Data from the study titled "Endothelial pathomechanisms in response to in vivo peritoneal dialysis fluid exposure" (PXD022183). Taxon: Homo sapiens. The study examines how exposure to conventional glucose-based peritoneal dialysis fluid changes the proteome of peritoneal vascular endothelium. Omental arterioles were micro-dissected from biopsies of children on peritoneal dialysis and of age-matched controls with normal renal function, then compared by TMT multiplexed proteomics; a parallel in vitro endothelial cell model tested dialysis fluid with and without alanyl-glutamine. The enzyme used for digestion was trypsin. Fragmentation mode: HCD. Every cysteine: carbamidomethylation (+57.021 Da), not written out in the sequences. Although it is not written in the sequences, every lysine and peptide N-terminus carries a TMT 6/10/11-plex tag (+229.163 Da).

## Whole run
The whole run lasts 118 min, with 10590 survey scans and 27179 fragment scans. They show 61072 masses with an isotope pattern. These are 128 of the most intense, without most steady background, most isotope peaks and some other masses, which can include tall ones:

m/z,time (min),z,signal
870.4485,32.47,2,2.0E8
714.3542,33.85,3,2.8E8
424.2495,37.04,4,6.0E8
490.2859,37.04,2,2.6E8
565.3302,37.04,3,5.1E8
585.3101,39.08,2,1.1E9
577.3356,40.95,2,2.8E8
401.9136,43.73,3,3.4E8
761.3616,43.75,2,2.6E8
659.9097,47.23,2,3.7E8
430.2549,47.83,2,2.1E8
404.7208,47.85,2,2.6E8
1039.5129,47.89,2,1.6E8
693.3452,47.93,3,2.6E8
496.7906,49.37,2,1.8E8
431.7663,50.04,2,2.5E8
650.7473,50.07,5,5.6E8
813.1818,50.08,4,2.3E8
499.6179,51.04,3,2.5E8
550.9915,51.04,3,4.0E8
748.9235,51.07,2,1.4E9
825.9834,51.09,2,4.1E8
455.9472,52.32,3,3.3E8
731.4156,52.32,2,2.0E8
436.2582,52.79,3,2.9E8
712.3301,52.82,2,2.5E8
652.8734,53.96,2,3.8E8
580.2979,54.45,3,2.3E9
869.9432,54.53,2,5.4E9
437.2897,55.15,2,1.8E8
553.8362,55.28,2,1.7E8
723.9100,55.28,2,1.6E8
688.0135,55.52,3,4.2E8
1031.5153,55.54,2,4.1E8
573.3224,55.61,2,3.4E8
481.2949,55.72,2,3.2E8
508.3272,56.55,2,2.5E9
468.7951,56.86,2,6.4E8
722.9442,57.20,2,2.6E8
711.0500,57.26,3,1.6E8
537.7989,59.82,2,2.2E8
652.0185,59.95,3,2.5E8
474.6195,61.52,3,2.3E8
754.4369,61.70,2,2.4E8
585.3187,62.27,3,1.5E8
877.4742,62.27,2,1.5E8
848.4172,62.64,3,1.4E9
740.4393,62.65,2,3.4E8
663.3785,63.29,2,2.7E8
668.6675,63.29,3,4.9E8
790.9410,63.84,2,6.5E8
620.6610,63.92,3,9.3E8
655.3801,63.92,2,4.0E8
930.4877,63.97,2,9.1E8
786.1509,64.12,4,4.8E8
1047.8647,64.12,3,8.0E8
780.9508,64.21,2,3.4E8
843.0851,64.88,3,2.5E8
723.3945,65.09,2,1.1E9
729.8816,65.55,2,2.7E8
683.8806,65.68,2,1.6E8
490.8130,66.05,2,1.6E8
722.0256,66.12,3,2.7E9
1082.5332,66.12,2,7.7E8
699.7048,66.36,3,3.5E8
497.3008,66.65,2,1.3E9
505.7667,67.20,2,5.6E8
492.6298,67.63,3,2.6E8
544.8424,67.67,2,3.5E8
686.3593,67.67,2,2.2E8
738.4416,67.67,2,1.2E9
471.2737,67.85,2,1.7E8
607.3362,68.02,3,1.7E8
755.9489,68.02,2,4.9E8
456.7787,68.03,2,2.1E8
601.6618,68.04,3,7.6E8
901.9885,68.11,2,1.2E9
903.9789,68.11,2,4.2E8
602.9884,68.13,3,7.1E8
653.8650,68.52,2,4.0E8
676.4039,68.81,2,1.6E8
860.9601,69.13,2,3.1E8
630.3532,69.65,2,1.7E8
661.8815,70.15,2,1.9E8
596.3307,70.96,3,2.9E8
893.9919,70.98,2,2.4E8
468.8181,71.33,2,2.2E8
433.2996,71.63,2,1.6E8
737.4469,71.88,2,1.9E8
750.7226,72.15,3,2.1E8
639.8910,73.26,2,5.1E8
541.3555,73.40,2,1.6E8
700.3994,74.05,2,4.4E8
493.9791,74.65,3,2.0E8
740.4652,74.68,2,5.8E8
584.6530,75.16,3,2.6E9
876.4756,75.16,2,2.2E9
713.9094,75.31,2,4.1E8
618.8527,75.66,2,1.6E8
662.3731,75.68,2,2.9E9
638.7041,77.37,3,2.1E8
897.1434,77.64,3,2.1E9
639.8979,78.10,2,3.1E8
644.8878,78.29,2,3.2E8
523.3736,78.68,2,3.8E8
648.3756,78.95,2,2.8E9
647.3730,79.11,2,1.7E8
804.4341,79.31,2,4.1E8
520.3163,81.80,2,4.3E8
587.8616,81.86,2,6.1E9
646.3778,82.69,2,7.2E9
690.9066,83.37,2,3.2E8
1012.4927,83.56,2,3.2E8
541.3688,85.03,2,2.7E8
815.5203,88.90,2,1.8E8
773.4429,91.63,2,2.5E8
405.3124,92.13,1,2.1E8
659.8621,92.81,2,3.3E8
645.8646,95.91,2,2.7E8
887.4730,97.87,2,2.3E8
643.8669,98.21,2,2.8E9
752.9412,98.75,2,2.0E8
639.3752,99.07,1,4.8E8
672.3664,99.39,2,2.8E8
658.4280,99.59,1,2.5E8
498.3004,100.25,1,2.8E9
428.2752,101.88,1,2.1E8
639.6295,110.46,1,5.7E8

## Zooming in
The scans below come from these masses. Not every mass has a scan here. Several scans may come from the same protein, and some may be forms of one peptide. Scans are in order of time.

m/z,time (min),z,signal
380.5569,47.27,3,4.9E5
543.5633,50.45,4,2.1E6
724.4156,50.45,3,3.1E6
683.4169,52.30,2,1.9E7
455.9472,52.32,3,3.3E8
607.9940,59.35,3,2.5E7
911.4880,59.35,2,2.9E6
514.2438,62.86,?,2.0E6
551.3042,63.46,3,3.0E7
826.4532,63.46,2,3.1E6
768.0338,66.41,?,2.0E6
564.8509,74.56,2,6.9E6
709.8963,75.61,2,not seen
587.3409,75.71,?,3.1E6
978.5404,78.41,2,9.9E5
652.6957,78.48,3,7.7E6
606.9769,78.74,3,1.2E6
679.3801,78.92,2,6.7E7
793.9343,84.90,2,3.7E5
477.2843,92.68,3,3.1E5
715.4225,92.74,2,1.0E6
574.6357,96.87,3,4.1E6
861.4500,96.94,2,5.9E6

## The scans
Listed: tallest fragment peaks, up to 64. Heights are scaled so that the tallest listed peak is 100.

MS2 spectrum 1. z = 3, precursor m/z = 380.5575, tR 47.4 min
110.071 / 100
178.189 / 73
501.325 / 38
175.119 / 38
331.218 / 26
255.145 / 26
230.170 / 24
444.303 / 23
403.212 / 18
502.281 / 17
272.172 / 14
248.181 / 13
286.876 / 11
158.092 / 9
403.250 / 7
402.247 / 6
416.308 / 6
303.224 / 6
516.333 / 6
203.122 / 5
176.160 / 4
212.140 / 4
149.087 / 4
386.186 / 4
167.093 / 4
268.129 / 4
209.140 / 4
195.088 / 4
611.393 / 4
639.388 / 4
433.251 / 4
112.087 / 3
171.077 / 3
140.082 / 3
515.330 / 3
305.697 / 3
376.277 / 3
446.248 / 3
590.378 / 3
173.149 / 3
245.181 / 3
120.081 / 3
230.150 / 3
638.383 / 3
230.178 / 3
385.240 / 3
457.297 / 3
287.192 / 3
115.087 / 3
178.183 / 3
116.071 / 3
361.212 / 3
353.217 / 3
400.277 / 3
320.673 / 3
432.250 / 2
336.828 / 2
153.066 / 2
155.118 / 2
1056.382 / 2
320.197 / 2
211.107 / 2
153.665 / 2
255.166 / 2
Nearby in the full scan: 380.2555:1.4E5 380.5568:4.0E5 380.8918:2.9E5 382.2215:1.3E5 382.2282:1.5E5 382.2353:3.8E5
Suggested sequence: TLGHVMPR
Probability correct: 99%
Close rivals: -
From: 5'-3' exoribonuclease 2 (XRN2, Q9H0D6)
Matched peaks:
- 175.12: y1
- 272.17: y2
- 403.21: y3
- 502.28: y4
- 331.22: b1
- 444.30: b2
- 501.33: b3
- 638.38: b4
- 158.09: y1-NH3
- 255.15: y2-NH3
- 386.19: y3-NH3
- 303.22: a1
- 416.31: a2
- 167.09: internal GH-CO
- 195.09: internal GH
- 110.07: Imm-H
- 112.09: Imm-R-NH3
- 230.17: intact tag

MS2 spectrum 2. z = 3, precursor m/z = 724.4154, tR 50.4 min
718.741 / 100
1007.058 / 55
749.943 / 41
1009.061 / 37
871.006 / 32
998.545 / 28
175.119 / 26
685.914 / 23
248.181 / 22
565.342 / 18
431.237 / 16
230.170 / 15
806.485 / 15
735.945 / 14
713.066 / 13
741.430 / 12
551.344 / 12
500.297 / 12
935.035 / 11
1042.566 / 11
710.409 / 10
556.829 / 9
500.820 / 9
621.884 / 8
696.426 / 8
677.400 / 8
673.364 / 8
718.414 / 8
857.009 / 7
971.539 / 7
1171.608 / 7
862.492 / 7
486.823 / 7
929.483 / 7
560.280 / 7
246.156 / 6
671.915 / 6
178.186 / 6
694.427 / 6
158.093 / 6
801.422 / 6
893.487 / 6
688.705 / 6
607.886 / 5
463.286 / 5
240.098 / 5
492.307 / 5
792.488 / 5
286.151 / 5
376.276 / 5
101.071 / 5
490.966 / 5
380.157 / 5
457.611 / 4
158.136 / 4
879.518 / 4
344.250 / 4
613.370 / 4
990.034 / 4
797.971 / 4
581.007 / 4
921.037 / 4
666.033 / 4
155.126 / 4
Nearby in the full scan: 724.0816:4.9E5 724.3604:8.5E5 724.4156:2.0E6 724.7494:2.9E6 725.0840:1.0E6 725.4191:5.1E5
Suggested sequence: RKQEELQQLEQQR
Probability correct: 99%
Close rivals: -
From: Plectin (PLEC, Q15149)
Matched peaks:
- 175.12: y1
- 431.24: y3
- 560.28: y4
- 673.36: y5
- 801.42: y6
- 929.48: y7
- 1042.57: y8
- 1171.61: y9
- 893.49: y12++
- 500.82: b4++
- 565.34: b5++
- 621.88: b6++
- 685.91: b7++
- 749.94: b8++
- 806.49: b9++
- 871.01: b10++
- 935.04: b11++
- 158.09: y1-NH3
- 286.15: y2-NH3
- 492.31: b4-NH3++
- 556.83: b5-NH3++
- 613.37: b6-NH3++
- 677.40: b7-NH3++
- 741.43: b8-NH3++
- 797.97: b9-NH3++
- 862.49: b10-NH3++
- 718.41: p-H2O+++
- 718.74: p-NH3+++
- 101.07: Imm-Q
- 230.17: intact tag

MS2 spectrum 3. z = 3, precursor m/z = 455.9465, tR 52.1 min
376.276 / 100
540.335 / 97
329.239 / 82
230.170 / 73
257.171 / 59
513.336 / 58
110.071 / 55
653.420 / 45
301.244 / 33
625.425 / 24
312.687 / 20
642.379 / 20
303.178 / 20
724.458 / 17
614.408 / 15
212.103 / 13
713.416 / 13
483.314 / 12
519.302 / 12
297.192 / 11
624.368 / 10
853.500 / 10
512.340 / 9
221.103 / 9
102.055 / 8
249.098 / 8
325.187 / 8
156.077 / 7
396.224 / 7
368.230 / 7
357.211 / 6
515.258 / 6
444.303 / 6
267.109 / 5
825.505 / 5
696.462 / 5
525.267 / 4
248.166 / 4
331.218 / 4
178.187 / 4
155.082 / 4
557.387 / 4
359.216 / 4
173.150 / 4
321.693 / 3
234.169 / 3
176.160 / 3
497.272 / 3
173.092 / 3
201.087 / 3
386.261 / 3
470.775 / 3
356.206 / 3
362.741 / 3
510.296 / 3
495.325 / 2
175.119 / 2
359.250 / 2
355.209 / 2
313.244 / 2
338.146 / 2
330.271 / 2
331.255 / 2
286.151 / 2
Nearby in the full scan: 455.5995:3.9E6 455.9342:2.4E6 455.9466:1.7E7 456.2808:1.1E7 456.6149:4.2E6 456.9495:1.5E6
Suggested sequence: VPGGLAEHK
Probability correct: 99%
Close rivals: -
From: Decorin (DCN, P07585)
Matched peaks:
- 376.28: y1
- 513.34: y2
- 257.17: y2++
- 642.38: y3
- 321.69: y3++
- 713.42: y4
- 357.21: y4++
- 470.78: y7++
- 519.30: y8++
- 329.24: b1
- 483.31: b3
- 540.34: b4
- 653.42: b5
- 724.46: b6
- 853.50: b7
- 359.25: y1-NH3
- 495.33: y2-H2O
- 624.37: y3-H2O
- 312.69: y3-H2O++
- 510.30: y8-H2O++
- 301.24: a1
- 512.34: a4
- 625.43: a5
- 696.46: a6
- 825.51: a7
- 155.08: internal PG
- 173.09: internal AE-CO
- 201.09: internal AE
- 212.10: internal PGG
- 249.10: internal EH-H2O
- 267.11: internal EH
- 325.19: internal PGGL
- 338.15: internal AEH
- 396.22: internal PGGLA
- 525.27: internal PGGLAE
- 102.06: Imm-E
- 110.07: Imm-H
- 230.17: intact tag

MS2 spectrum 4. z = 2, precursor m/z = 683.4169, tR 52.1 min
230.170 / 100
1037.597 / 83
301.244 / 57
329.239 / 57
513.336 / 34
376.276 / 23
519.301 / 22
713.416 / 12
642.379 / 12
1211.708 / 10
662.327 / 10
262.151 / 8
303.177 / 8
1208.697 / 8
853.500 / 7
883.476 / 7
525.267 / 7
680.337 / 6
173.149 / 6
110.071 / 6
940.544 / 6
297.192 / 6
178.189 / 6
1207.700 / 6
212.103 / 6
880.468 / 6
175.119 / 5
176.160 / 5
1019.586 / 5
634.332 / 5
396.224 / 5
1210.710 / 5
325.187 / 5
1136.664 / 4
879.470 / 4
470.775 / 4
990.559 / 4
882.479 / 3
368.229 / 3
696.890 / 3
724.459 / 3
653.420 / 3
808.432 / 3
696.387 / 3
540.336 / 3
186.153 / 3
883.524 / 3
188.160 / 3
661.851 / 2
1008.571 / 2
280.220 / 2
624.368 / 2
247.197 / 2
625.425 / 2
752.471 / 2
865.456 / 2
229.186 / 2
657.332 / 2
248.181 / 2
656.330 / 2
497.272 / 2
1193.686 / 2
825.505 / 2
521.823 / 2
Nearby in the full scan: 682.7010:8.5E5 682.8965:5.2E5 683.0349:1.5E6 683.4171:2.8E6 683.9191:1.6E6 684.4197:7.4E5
Same neutral mass as scan 3, at another charge and at about the same time. The peaks in common include that scan's b6, b7, y1, y2, y3, y4, y7++ and y8++.
Suggested sequence: VPGGLAEHK
Probability correct: 99%
Close rivals: -
From: Decorin (DCN, P07585)
Matched peaks:
- 376.28: y1
- 513.34: y2
- 642.38: y3
- 713.42: y4
- 883.52: y6
- 940.54: y7
- 470.78: y7++
- 1037.60: y8
- 519.30: y8++
- 329.24: b1
- 540.34: b4
- 653.42: b5
- 724.46: b6
- 853.50: b7
- 990.56: b8
- 624.37: y3-H2O
- 696.39: y4-NH3
- 1019.59: y8-H2O
- 301.24: a1
- 625.43: a5
- 825.51: a7
- 212.10: internal PGG
- 325.19: internal PGGL
- 396.22: internal PGGLA
- 525.27: internal PGGLAE
- 110.07: Imm-H
- 230.17: intact tag

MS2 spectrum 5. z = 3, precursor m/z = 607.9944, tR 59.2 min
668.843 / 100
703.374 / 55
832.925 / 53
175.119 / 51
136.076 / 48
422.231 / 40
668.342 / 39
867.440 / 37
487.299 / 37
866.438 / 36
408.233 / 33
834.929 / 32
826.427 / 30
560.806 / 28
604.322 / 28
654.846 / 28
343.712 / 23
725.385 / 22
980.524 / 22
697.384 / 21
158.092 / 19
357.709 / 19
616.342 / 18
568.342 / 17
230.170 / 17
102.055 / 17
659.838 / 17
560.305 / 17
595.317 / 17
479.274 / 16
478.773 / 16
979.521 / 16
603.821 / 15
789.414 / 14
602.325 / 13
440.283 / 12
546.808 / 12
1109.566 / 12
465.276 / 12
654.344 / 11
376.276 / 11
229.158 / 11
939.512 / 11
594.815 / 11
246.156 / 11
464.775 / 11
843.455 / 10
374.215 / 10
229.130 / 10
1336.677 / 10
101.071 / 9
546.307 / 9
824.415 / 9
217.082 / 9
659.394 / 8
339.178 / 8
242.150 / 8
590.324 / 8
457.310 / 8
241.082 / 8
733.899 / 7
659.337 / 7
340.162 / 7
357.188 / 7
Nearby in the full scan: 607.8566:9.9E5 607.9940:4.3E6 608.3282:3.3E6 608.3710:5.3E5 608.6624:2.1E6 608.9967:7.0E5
Suggested sequence: ARQEELYSELQAR
Probability correct: 99%
Close rivals: -
From: Plectin (PLEC, Q15149)
Matched peaks:
- 175.12: y1
- 246.16: y2
- 374.22: y3
- 487.30: y4
- 616.34: y5
- 703.37: y6
- 866.44: y7
- 979.52: y8
- 457.31: b2
- 229.16: b2++
- 357.71: b4++
- 843.46: b5
- 422.23: b5++
- 478.77: b6++
- 560.31: b7++
- 603.82: b8++
- 668.34: b9++
- 158.09: y1-NH3
- 229.13: y2-NH3
- 357.19: y3-NH3
- 440.28: b2-NH3
- 568.34: b3-NH3
- 697.38: b4-NH3
- 826.43: b5-NH3
- 939.51: b6-NH3
- 594.82: b8-H2O++
- 659.34: b9-H2O++
- 217.08: internal SE
- 242.15: internal LQ
- 101.07: Imm-Q
- 102.06: Imm-E
- 136.08: Imm-Y
- 230.17: intact tag
- 479.27: b6++ 13C
- 867.44: y7 13C

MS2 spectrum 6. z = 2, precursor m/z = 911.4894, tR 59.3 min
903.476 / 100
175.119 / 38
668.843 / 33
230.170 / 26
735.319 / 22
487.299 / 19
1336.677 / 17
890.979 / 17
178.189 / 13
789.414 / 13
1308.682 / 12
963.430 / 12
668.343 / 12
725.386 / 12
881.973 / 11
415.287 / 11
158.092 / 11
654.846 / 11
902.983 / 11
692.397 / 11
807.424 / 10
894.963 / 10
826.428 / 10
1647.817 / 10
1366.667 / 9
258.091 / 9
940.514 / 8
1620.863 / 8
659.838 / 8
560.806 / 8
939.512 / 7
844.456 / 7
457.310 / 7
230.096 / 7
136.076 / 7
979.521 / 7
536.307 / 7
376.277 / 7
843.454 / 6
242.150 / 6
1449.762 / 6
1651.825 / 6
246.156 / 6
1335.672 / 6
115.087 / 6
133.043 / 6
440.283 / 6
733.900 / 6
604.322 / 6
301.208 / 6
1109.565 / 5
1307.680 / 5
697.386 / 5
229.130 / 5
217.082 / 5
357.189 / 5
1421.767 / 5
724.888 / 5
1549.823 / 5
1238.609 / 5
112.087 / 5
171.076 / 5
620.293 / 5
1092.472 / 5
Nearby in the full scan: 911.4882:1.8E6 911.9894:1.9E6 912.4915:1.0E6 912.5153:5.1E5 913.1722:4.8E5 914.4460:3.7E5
Same neutral mass as scan 5, at another charge and at about the same time. Shared peaks include that scan's b2, b5, b9++, y1, y2, y4 and y8.
Suggested sequence: ARQEELYSELQAR
Probability correct: 99%
Close rivals: -
From: Plectin (PLEC, Q15149)
Matched peaks:
- 175.12: y1
- 246.16: y2
- 487.30: y4
- 979.52: y8
- 301.21: b1
- 457.31: b2
- 843.45: b5
- 1335.67: b9
- 668.34: b9++
- 724.89: b10++
- 158.09: y1-NH3
- 229.13: y2-NH3
- 357.19: y3-NH3
- 440.28: b2-NH3
- 697.39: b4-NH3
- 826.43: b5-NH3
- 939.51: b6-NH3
- 1307.68: a9
- 112.09: Imm-R-NH3
- 136.08: Imm-Y
- 230.17: intact tag
- 940.51: b6-NH3 13C

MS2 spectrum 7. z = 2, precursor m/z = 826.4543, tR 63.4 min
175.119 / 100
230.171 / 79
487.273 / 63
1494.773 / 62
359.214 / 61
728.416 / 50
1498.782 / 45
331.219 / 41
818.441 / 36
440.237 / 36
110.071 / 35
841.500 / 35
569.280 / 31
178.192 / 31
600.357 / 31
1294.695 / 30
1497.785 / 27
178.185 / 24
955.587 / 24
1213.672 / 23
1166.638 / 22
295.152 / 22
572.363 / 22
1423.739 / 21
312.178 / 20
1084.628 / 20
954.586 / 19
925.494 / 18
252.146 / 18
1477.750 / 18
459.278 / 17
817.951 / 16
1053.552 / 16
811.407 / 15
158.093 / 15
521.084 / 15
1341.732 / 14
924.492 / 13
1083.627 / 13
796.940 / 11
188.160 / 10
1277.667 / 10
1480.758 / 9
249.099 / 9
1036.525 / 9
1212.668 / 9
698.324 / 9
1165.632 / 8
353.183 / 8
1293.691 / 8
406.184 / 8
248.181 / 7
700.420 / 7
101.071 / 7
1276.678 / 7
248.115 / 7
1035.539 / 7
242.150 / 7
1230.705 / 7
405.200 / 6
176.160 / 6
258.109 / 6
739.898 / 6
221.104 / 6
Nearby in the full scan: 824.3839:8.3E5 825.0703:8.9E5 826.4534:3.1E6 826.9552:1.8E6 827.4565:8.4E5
Suggested sequence: EQLQLLEEQHR
Probability correct: 99%
Close rivals: -
From: Plectin (PLEC, Q15149)
Matched peaks:
- 175.12: y1
- 312.18: y2
- 440.24: y3
- 569.28: y4
- 698.32: y5
- 811.41: y6
- 924.49: y7
- 1165.63: y9
- 1293.69: y10
- 359.21: b1
- 487.27: b2
- 600.36: b3
- 728.42: b4
- 841.50: b5
- 954.59: b6
- 1083.63: b7
- 1212.67: b8
- 158.09: y1-NH3
- 295.15: y2-NH3
- 1276.68: y10-NH3
- 331.22: a1
- 459.28: a2
- 572.36: a3
- 700.42: a4
- 242.15: internal QL
- 258.11: internal EQ
- 101.07: Imm-Q
- 110.07: Imm-H
- 230.17: intact tag

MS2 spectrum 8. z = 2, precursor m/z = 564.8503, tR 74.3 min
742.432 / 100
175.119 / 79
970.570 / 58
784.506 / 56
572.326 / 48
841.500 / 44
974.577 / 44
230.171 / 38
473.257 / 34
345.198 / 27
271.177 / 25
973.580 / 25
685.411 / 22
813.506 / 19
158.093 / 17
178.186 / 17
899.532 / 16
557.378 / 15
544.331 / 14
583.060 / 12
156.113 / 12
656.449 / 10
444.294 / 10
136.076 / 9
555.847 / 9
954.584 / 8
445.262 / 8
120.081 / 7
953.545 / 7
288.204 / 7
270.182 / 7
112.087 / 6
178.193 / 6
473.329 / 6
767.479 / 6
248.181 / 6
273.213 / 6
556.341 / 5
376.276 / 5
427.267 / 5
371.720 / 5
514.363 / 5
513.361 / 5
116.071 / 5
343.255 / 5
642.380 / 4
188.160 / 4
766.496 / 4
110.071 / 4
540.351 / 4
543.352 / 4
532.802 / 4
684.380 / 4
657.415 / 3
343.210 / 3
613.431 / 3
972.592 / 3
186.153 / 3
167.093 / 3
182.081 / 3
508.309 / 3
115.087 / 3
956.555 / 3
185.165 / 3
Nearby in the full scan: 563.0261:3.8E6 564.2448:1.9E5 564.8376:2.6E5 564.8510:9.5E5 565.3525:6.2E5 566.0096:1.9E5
Suggested sequence: DQVLGVLR
Probability correct: 99%
Close rivals: -
From: Tumor necrosis factor alpha-induced protein 2 (TNFAIP2, Q03169)
Matched peaks:
- 175.12: y1
- 288.20: y2
- 444.29: y4
- 557.38: y5
- 656.45: y6
- 784.51: y7
- 345.20: b1
- 473.26: b2
- 572.33: b3
- 685.41: b4
- 742.43: b5
- 841.50: b6
- 954.58: b7
- 158.09: y1-NH3
- 271.18: y2-NH3
- 427.27: y4-NH3
- 540.35: y5-NH3
- 767.48: y7-NH3
- 445.26: a2
- 544.33: a3
- 657.42: a4
- 813.51: a6
- 555.85: p-H2O++
- 556.34: p-NH3++
- 270.18: internal VLG
- 112.09: Imm-R-NH3
- 230.17: intact tag

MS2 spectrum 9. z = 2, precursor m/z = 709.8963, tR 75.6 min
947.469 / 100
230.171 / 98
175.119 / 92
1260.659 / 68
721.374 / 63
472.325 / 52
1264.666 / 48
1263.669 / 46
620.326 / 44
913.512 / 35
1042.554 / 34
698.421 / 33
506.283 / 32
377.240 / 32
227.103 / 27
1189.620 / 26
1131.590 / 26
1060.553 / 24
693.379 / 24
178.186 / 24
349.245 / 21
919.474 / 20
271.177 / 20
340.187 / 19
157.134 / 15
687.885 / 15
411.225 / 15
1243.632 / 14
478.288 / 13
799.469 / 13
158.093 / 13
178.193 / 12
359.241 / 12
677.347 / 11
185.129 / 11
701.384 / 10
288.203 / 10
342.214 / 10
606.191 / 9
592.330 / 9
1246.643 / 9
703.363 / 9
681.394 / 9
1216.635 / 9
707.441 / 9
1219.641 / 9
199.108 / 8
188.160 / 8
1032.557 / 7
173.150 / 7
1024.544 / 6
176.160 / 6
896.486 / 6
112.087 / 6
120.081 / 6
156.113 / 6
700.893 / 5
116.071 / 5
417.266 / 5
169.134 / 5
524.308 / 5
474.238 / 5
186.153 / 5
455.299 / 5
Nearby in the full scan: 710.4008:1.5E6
Suggested sequence: FENTPEIAIR
Probability correct: 99%
Close rivals: -
From: Plexin-D1 (PLXND1, Q9Y4D7)
Matched peaks:
- 175.12: y1
- 288.20: y2
- 359.24: y3
- 472.33: y4
- 698.42: y6
- 799.47: y7
- 913.51: y8
- 1042.55: y9
- 377.24: b1
- 506.28: b2
- 620.33: b3
- 721.37: b4
- 947.47: b6
- 1060.55: b7
- 1131.59: b8
- 158.09: y1-NH3
- 271.18: y2-NH3
- 342.21: y3-NH3
- 455.30: y4-NH3
- 681.39: y6-NH3
- 896.49: y8-NH3
- 1024.54: y9-H2O
- 703.36: b4-H2O
- 349.25: a1
- 478.29: a2
- 592.33: a3
- 693.38: a4
- 919.47: a6
- 1032.56: a7
- 700.89: p-H2O++
- 701.38: p-NH3++
- 157.13: internal IA-CO
- 185.13: internal IA
- 199.11: internal TP
- 227.10: internal PE
- 340.19: internal PEI
- 411.23: internal PEIA
- 524.31: internal PEIAI
- 112.09: Imm-R-NH3
- 120.08: Imm-F
- 230.17: intact tag

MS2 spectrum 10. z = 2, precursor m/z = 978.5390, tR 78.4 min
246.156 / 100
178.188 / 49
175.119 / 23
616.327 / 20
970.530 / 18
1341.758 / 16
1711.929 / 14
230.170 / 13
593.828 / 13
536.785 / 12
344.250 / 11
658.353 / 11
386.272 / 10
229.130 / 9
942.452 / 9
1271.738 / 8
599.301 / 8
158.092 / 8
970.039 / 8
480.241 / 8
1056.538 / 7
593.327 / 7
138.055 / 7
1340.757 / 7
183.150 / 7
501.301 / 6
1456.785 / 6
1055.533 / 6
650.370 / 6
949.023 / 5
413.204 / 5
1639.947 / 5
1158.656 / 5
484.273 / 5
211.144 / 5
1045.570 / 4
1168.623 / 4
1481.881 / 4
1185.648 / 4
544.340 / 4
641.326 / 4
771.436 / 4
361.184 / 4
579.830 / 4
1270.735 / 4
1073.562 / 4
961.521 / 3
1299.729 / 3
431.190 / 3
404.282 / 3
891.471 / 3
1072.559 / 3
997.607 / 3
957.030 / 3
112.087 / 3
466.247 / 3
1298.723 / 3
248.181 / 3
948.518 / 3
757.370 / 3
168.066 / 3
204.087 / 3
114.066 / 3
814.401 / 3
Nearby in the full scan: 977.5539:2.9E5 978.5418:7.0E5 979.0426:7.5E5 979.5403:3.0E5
Suggested sequence: RDDGTGQLLLPLSDAR
Probability correct: 99%
Close rivals: -
From: Plectin (PLEC, Q15149)
Matched peaks:
- 175.12: y1
- 246.16: y2
- 361.18: y3
- 658.35: y6
- 771.44: y7
- 997.61: y9
- 1340.76: y13
- 386.27: b1
- 501.30: b2
- 616.33: b3
- 1072.56: b8
- 536.79: b8++
- 1185.65: b9
- 593.33: b9++
- 1298.72: b10
- 158.09: y1-NH3
- 229.13: y2-NH3
- 431.19: y4-NH3
- 641.33: y6-NH3
- 484.27: b2-NH3
- 599.30: b3-NH3
- 757.37: b5-NH3
- 942.45: b7-NH3
- 1055.53: b8-NH3
- 1168.62: b9-NH3
- 1270.74: a10
- 183.15: internal LP-CO
- 211.14: internal LP
- 413.20: internal PLSD
- 112.09: Imm-R-NH3
- 230.17: intact tag
- 1056.54: b8-NH3 13C
- 1073.56: b8 13C
- 1299.73: b10 13C

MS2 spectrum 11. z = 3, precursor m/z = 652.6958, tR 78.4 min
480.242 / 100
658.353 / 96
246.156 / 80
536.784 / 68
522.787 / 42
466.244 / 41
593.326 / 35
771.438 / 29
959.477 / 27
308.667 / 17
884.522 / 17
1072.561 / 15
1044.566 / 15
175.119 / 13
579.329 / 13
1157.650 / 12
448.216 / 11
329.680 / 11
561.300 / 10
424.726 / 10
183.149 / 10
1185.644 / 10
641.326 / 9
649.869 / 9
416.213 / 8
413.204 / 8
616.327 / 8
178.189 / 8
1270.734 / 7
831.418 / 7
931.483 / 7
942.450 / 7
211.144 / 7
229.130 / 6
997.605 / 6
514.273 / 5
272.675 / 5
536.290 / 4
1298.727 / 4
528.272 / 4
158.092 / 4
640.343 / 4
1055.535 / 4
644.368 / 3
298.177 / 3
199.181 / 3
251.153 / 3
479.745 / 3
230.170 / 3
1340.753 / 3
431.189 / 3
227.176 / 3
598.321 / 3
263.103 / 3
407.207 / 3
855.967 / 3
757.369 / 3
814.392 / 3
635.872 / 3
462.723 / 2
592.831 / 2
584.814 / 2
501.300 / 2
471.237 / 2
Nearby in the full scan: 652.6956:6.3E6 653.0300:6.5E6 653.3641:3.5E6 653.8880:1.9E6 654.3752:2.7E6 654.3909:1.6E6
The same neutral mass as scan 10, at another charge and at about the same time. Shared peaks include scan 10's b9++, b10, y1, y2, y6, y7, y9 and y13.
Suggested sequence: RDDGTGQLLLPLSDAR
Probability correct: 99%
Close rivals: -
From: Plectin (PLEC, Q15149)
Matched peaks:
- 175.12: y1
- 246.16: y2
- 448.22: y4
- 561.30: y5
- 658.35: y6
- 329.68: y6++
- 771.44: y7
- 884.52: y8
- 997.61: y9
- 1340.75: y13
- 501.30: b2
- 251.15: b2++
- 616.33: b3
- 308.67: b3++
- 831.42: b6
- 416.21: b6++
- 959.48: b7
- 480.24: b7++
- 1072.56: b8
- 536.78: b8++
- 1185.64: b9
- 593.33: b9++
- 1298.73: b10
- 649.87: b10++
- 855.97: b14++
- 158.09: y1-NH3
- 229.13: y2-NH3
- 431.19: y4-NH3
- 640.34: y6-H2O
- 641.33: y6-NH3
- 598.32: b3-H2O
- 757.37: b5-NH3
- 814.39: b6-NH3
- 407.21: b6-H2O++
- 942.45: b7-NH3
- 471.24: b7-H2O++
- 1055.54: b8-NH3
- 528.27: b8-NH3++
- 584.81: b9-NH3++
- 931.48: a7
- 1044.57: a8
- 1157.65: a9
- 1270.73: a10
- 183.15: internal LP-CO
- 199.18: internal LL-CO
- 211.14: internal LP
- 227.18: internal LL
- 298.18: internal PLS
- 413.20: internal PLSD
- 230.17: intact tag

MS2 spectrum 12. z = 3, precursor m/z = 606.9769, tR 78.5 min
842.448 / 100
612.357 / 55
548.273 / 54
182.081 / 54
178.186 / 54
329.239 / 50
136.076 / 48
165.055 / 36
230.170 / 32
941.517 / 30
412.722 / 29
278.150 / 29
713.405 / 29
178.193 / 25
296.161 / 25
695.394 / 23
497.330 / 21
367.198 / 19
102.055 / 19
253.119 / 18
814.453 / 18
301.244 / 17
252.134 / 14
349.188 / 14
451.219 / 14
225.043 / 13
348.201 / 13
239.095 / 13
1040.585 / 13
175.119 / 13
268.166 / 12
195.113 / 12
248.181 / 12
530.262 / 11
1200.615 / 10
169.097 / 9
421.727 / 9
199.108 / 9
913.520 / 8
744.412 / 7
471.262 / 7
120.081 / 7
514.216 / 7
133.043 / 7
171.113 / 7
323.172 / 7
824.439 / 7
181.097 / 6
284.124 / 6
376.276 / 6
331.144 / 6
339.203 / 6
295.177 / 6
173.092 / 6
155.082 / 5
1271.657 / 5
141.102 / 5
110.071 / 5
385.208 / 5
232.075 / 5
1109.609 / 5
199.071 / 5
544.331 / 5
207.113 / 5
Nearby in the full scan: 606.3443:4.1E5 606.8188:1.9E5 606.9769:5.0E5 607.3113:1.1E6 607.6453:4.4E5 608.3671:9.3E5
Suggested sequence: VPADTEVVCAPPTAY
Probability correct: 99%
Close rivals: -
From: Triosephosphate isomerase (TPI1, P60174)
Matched peaks:
- 182.08: y1
- 253.12: y2
- 451.22: y4
- 548.27: y5
- 329.24: b1
- 497.33: b3
- 612.36: b4
- 713.41: b5
- 842.45: b6
- 941.52: b7
- 1040.59: b8
- 1200.62: b9
- 1271.66: b10
- 530.26: y5-H2O
- 695.39: b5-H2O
- 824.44: b6-H2O
- 301.24: a1
- 814.45: a6
- 913.52: a7
- 141.10: internal PA-CO
- 155.08: internal TA-H2O
- 169.10: internal PA
- 171.11: internal PT-CO
- 173.09: internal TA
- 181.10: internal PT-H2O
- 195.11: internal PP
- 199.11: internal PT
- 232.08: internal CA
- 278.15: internal PPT-H2O
- 284.12: internal PAD
- 296.16: internal PPT
- 331.14: internal VCA
- 367.20: internal APPT
- 514.22: internal PADTE
- 102.06: Imm-E
- 133.04: Imm-C(cam)
- 136.08: Imm-Y
- 230.17: intact tag

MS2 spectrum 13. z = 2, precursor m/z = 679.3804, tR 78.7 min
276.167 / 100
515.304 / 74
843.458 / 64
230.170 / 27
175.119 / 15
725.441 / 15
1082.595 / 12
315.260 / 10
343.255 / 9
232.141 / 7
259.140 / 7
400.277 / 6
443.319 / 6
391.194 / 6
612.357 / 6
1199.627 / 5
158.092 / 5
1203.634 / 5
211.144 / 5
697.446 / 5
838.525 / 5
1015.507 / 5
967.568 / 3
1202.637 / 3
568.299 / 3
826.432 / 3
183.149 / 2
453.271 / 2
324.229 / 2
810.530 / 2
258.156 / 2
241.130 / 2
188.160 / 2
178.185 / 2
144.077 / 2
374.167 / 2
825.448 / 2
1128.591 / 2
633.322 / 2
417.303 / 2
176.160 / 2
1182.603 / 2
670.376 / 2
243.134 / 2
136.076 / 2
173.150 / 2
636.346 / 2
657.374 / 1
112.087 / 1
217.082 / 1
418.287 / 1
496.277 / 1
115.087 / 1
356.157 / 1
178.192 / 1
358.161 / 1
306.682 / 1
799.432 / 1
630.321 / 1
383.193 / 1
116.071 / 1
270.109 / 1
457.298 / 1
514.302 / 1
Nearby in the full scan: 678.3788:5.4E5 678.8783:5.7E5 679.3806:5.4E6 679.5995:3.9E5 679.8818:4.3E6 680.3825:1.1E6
Suggested sequence: IGDPLLEDTR
Probability correct: 99%
Close rivals: -
From: 4-trimethylaminobutyraldehyde dehydrogenase (ALDH9A1, P49189)
Matched peaks:
- 175.12: y1
- 276.17: y2
- 391.19: y3
- 633.32: y5
- 843.46: y7
- 1015.51: y9
- 343.26: b1
- 400.28: b2
- 515.30: b3
- 612.36: b4
- 725.44: b5
- 838.53: b6
- 967.57: b7
- 1082.60: b8
- 158.09: y1-NH3
- 258.16: y2-H2O
- 259.14: y2-NH3
- 374.17: y3-NH3
- 825.45: y7-H2O
- 826.43: y7-NH3
- 315.26: a1
- 697.45: a5
- 810.53: a6
- 670.38: p-H2O++
- 183.15: internal PL-CO
- 211.14: internal PL
- 217.08: internal DT
- 243.13: internal LE
- 270.11: internal GDP
- 324.23: internal PLL
- 358.16: internal LED
- 383.19: internal GDPL
- 453.27: internal PLLE
- 568.30: internal PLLED
- 112.09: Imm-R-NH3
- 230.17: intact tag

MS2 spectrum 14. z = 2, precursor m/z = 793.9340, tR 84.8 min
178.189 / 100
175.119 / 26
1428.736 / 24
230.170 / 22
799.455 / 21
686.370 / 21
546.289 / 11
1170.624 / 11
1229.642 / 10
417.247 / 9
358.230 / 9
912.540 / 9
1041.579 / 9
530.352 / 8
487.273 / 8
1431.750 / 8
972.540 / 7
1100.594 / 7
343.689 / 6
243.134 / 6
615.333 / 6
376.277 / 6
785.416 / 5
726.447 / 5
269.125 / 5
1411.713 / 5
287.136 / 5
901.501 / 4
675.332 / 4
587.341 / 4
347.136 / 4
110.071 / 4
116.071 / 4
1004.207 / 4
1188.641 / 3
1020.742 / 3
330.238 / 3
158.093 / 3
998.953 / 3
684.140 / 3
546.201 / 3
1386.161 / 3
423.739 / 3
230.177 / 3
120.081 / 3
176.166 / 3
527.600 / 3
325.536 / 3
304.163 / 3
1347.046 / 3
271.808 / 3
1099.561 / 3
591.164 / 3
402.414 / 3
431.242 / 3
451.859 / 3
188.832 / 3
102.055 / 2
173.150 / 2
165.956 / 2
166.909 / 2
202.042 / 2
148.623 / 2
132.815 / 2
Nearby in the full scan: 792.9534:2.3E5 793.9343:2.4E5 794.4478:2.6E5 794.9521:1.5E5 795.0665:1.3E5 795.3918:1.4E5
Suggested sequence: QEQALLEEIER
Probability correct: 99%
Close rivals: -
From: Plectin (PLEC, Q15149)
Matched peaks:
- 175.12: y1
- 304.16: y2
- 417.25: y3
- 546.29: y4
- 675.33: y5
- 901.50: y7
- 972.54: y8
- 1100.59: y9
- 1229.64: y10
- 358.23: b1
- 487.27: b2
- 615.33: b3
- 686.37: b4
- 799.46: b5
- 912.54: b6
- 1041.58: b7
- 1170.62: b8
- 158.09: y1-NH3
- 287.14: y2-NH3
- 330.24: a1
- 587.34: a3
- 785.42: p-NH3++
- 243.13: internal LE
- 102.06: Imm-E
- 230.17: intact tag

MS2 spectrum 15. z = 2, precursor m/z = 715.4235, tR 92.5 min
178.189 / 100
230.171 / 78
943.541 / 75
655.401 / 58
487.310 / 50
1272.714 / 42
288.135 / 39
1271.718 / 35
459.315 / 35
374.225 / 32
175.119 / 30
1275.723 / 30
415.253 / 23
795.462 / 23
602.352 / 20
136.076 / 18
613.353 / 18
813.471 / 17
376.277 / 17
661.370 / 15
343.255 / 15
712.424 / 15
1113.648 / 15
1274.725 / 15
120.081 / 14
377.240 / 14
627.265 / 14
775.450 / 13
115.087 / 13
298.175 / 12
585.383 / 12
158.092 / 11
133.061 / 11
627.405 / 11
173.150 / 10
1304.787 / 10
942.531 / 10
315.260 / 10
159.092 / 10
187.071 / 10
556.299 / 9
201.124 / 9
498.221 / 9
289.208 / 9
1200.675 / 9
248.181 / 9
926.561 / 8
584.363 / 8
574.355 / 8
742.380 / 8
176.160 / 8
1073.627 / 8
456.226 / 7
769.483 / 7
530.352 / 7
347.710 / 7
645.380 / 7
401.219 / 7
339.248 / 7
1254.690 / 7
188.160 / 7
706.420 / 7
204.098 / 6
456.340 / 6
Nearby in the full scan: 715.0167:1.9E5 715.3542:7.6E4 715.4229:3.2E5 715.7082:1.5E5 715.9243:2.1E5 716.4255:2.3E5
Suggested sequence: SGLPAPW[+3.9949]ISLR
Probability correct: 90%
Close rivals: -
From: IgG receptor FcRn large subunit p51 (FCGRT, P55899)
Matched peaks:
- 175.12: y1
- 775.45: y6
- 943.54: y8
- 1113.65: y10
- 374.23: b2
- 487.31: b3
- 584.36: b4
- 655.40: b5
- 942.53: b7
- 158.09: y1-NH3
- 661.37: y5-NH3
- 289.21: a1
- 459.32: a3
- 627.41: a5
- 706.42: p-H2O++
- 401.22: internal PW[+3.9949]I
- 456.23: internal PAPW[+3.9949]
- 159.09: Imm-W
- 230.17: intact tag

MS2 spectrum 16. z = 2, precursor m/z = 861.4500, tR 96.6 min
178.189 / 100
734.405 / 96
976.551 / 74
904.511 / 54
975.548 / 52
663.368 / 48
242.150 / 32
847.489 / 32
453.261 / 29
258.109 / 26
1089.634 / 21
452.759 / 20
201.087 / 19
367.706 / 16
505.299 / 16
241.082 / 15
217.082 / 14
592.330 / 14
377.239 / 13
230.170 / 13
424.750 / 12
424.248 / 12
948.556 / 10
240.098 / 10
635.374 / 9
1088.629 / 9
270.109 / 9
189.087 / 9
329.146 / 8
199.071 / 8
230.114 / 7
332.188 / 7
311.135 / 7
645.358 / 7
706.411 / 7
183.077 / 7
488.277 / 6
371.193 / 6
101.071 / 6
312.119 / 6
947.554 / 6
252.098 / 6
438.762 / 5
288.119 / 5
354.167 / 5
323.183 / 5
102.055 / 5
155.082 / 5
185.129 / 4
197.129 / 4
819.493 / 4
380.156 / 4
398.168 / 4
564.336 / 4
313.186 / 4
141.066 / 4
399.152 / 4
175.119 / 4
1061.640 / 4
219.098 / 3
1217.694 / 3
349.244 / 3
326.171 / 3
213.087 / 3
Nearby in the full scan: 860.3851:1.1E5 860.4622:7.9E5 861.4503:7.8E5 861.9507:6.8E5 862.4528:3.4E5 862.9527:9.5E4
Suggested sequence: FQSAAIGALQEASEA
Probability correct: 99%
Close rivals: -
From: Histone H3.3 (H3-3A, P84243) (or a close relative)
Matched peaks:
- 219.10: y2
- 377.24: b1
- 505.30: b2
- 592.33: b3
- 663.37: b4
- 734.41: b5
- 847.49: b6
- 904.51: b7
- 975.55: b8
- 1088.63: b9
- 201.09: y2-H2O
- 288.12: y3-H2O
- 488.28: b2-NH3
- 645.36: b4-H2O
- 349.24: a1
- 564.34: a3
- 635.37: a4
- 706.41: a5
- 819.49: a6
- 947.55: a8
- 230.11: internal SAA
- 242.15: internal AIG
- 311.14: internal QEA-H2O
- 313.19: internal ALQ
- 329.15: internal QEA
- 371.19: internal LQE
- 101.07: Imm-Q
- 102.06: Imm-E
- 230.17: intact tag

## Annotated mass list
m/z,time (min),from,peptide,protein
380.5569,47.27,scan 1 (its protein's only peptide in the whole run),TLGHVMPR,XRN2 (rests on one peptide)
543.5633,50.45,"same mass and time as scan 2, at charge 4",RKQEELQQLEQQR,PLEC
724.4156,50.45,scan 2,RKQEELQQLEQQR,PLEC
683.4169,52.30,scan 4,VPGGLAEHK,DCN
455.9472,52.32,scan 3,VPGGLAEHK,DCN
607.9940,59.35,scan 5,ARQEELYSELQAR,PLEC
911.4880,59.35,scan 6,ARQEELYSELQAR,PLEC
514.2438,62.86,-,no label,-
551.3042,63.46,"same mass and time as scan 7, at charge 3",EQLQLLEEQHR,PLEC
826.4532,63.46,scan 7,EQLQLLEEQHR,PLEC
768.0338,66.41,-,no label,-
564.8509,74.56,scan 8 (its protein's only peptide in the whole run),DQVLGVLR,TNFAIP2 (rests on one peptide)
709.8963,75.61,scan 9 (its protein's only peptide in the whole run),FENTPEIAIR,PLXND1 (rests on one peptide)
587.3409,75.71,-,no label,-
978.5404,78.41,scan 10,RDDGTGQLLLPLSDAR,PLEC
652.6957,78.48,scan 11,RDDGTGQLLLPLSDAR,PLEC
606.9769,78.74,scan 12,VPADTEVVCAPPTAY,TPI1
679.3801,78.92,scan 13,IGDPLLEDTR,ALDH9A1
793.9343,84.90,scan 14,QEQALLEEIER,PLEC
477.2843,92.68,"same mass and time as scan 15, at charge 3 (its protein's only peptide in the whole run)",SGLPAPW[+3.9949]ISLR,FCGRT (rests on one peptide)
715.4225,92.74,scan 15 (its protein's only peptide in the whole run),SGLPAPW[+3.9949]ISLR,FCGRT (rests on one peptide)
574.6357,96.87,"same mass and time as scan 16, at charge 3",FQSAAIGALQEASEA,H3-3A (or a close relative)
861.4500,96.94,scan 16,FQSAAIGALQEASEA,H3-3A (or a close relative)

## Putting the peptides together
- Scans 2, 5, 6, 7, 10, 11 and 14: 5 peptides of Plectin (PLEC, Q15149). These scans cover residues 1387-1397, 2705-2717, 2733-2743, 3356-3368 and 4003-4018 of its 4684 residues.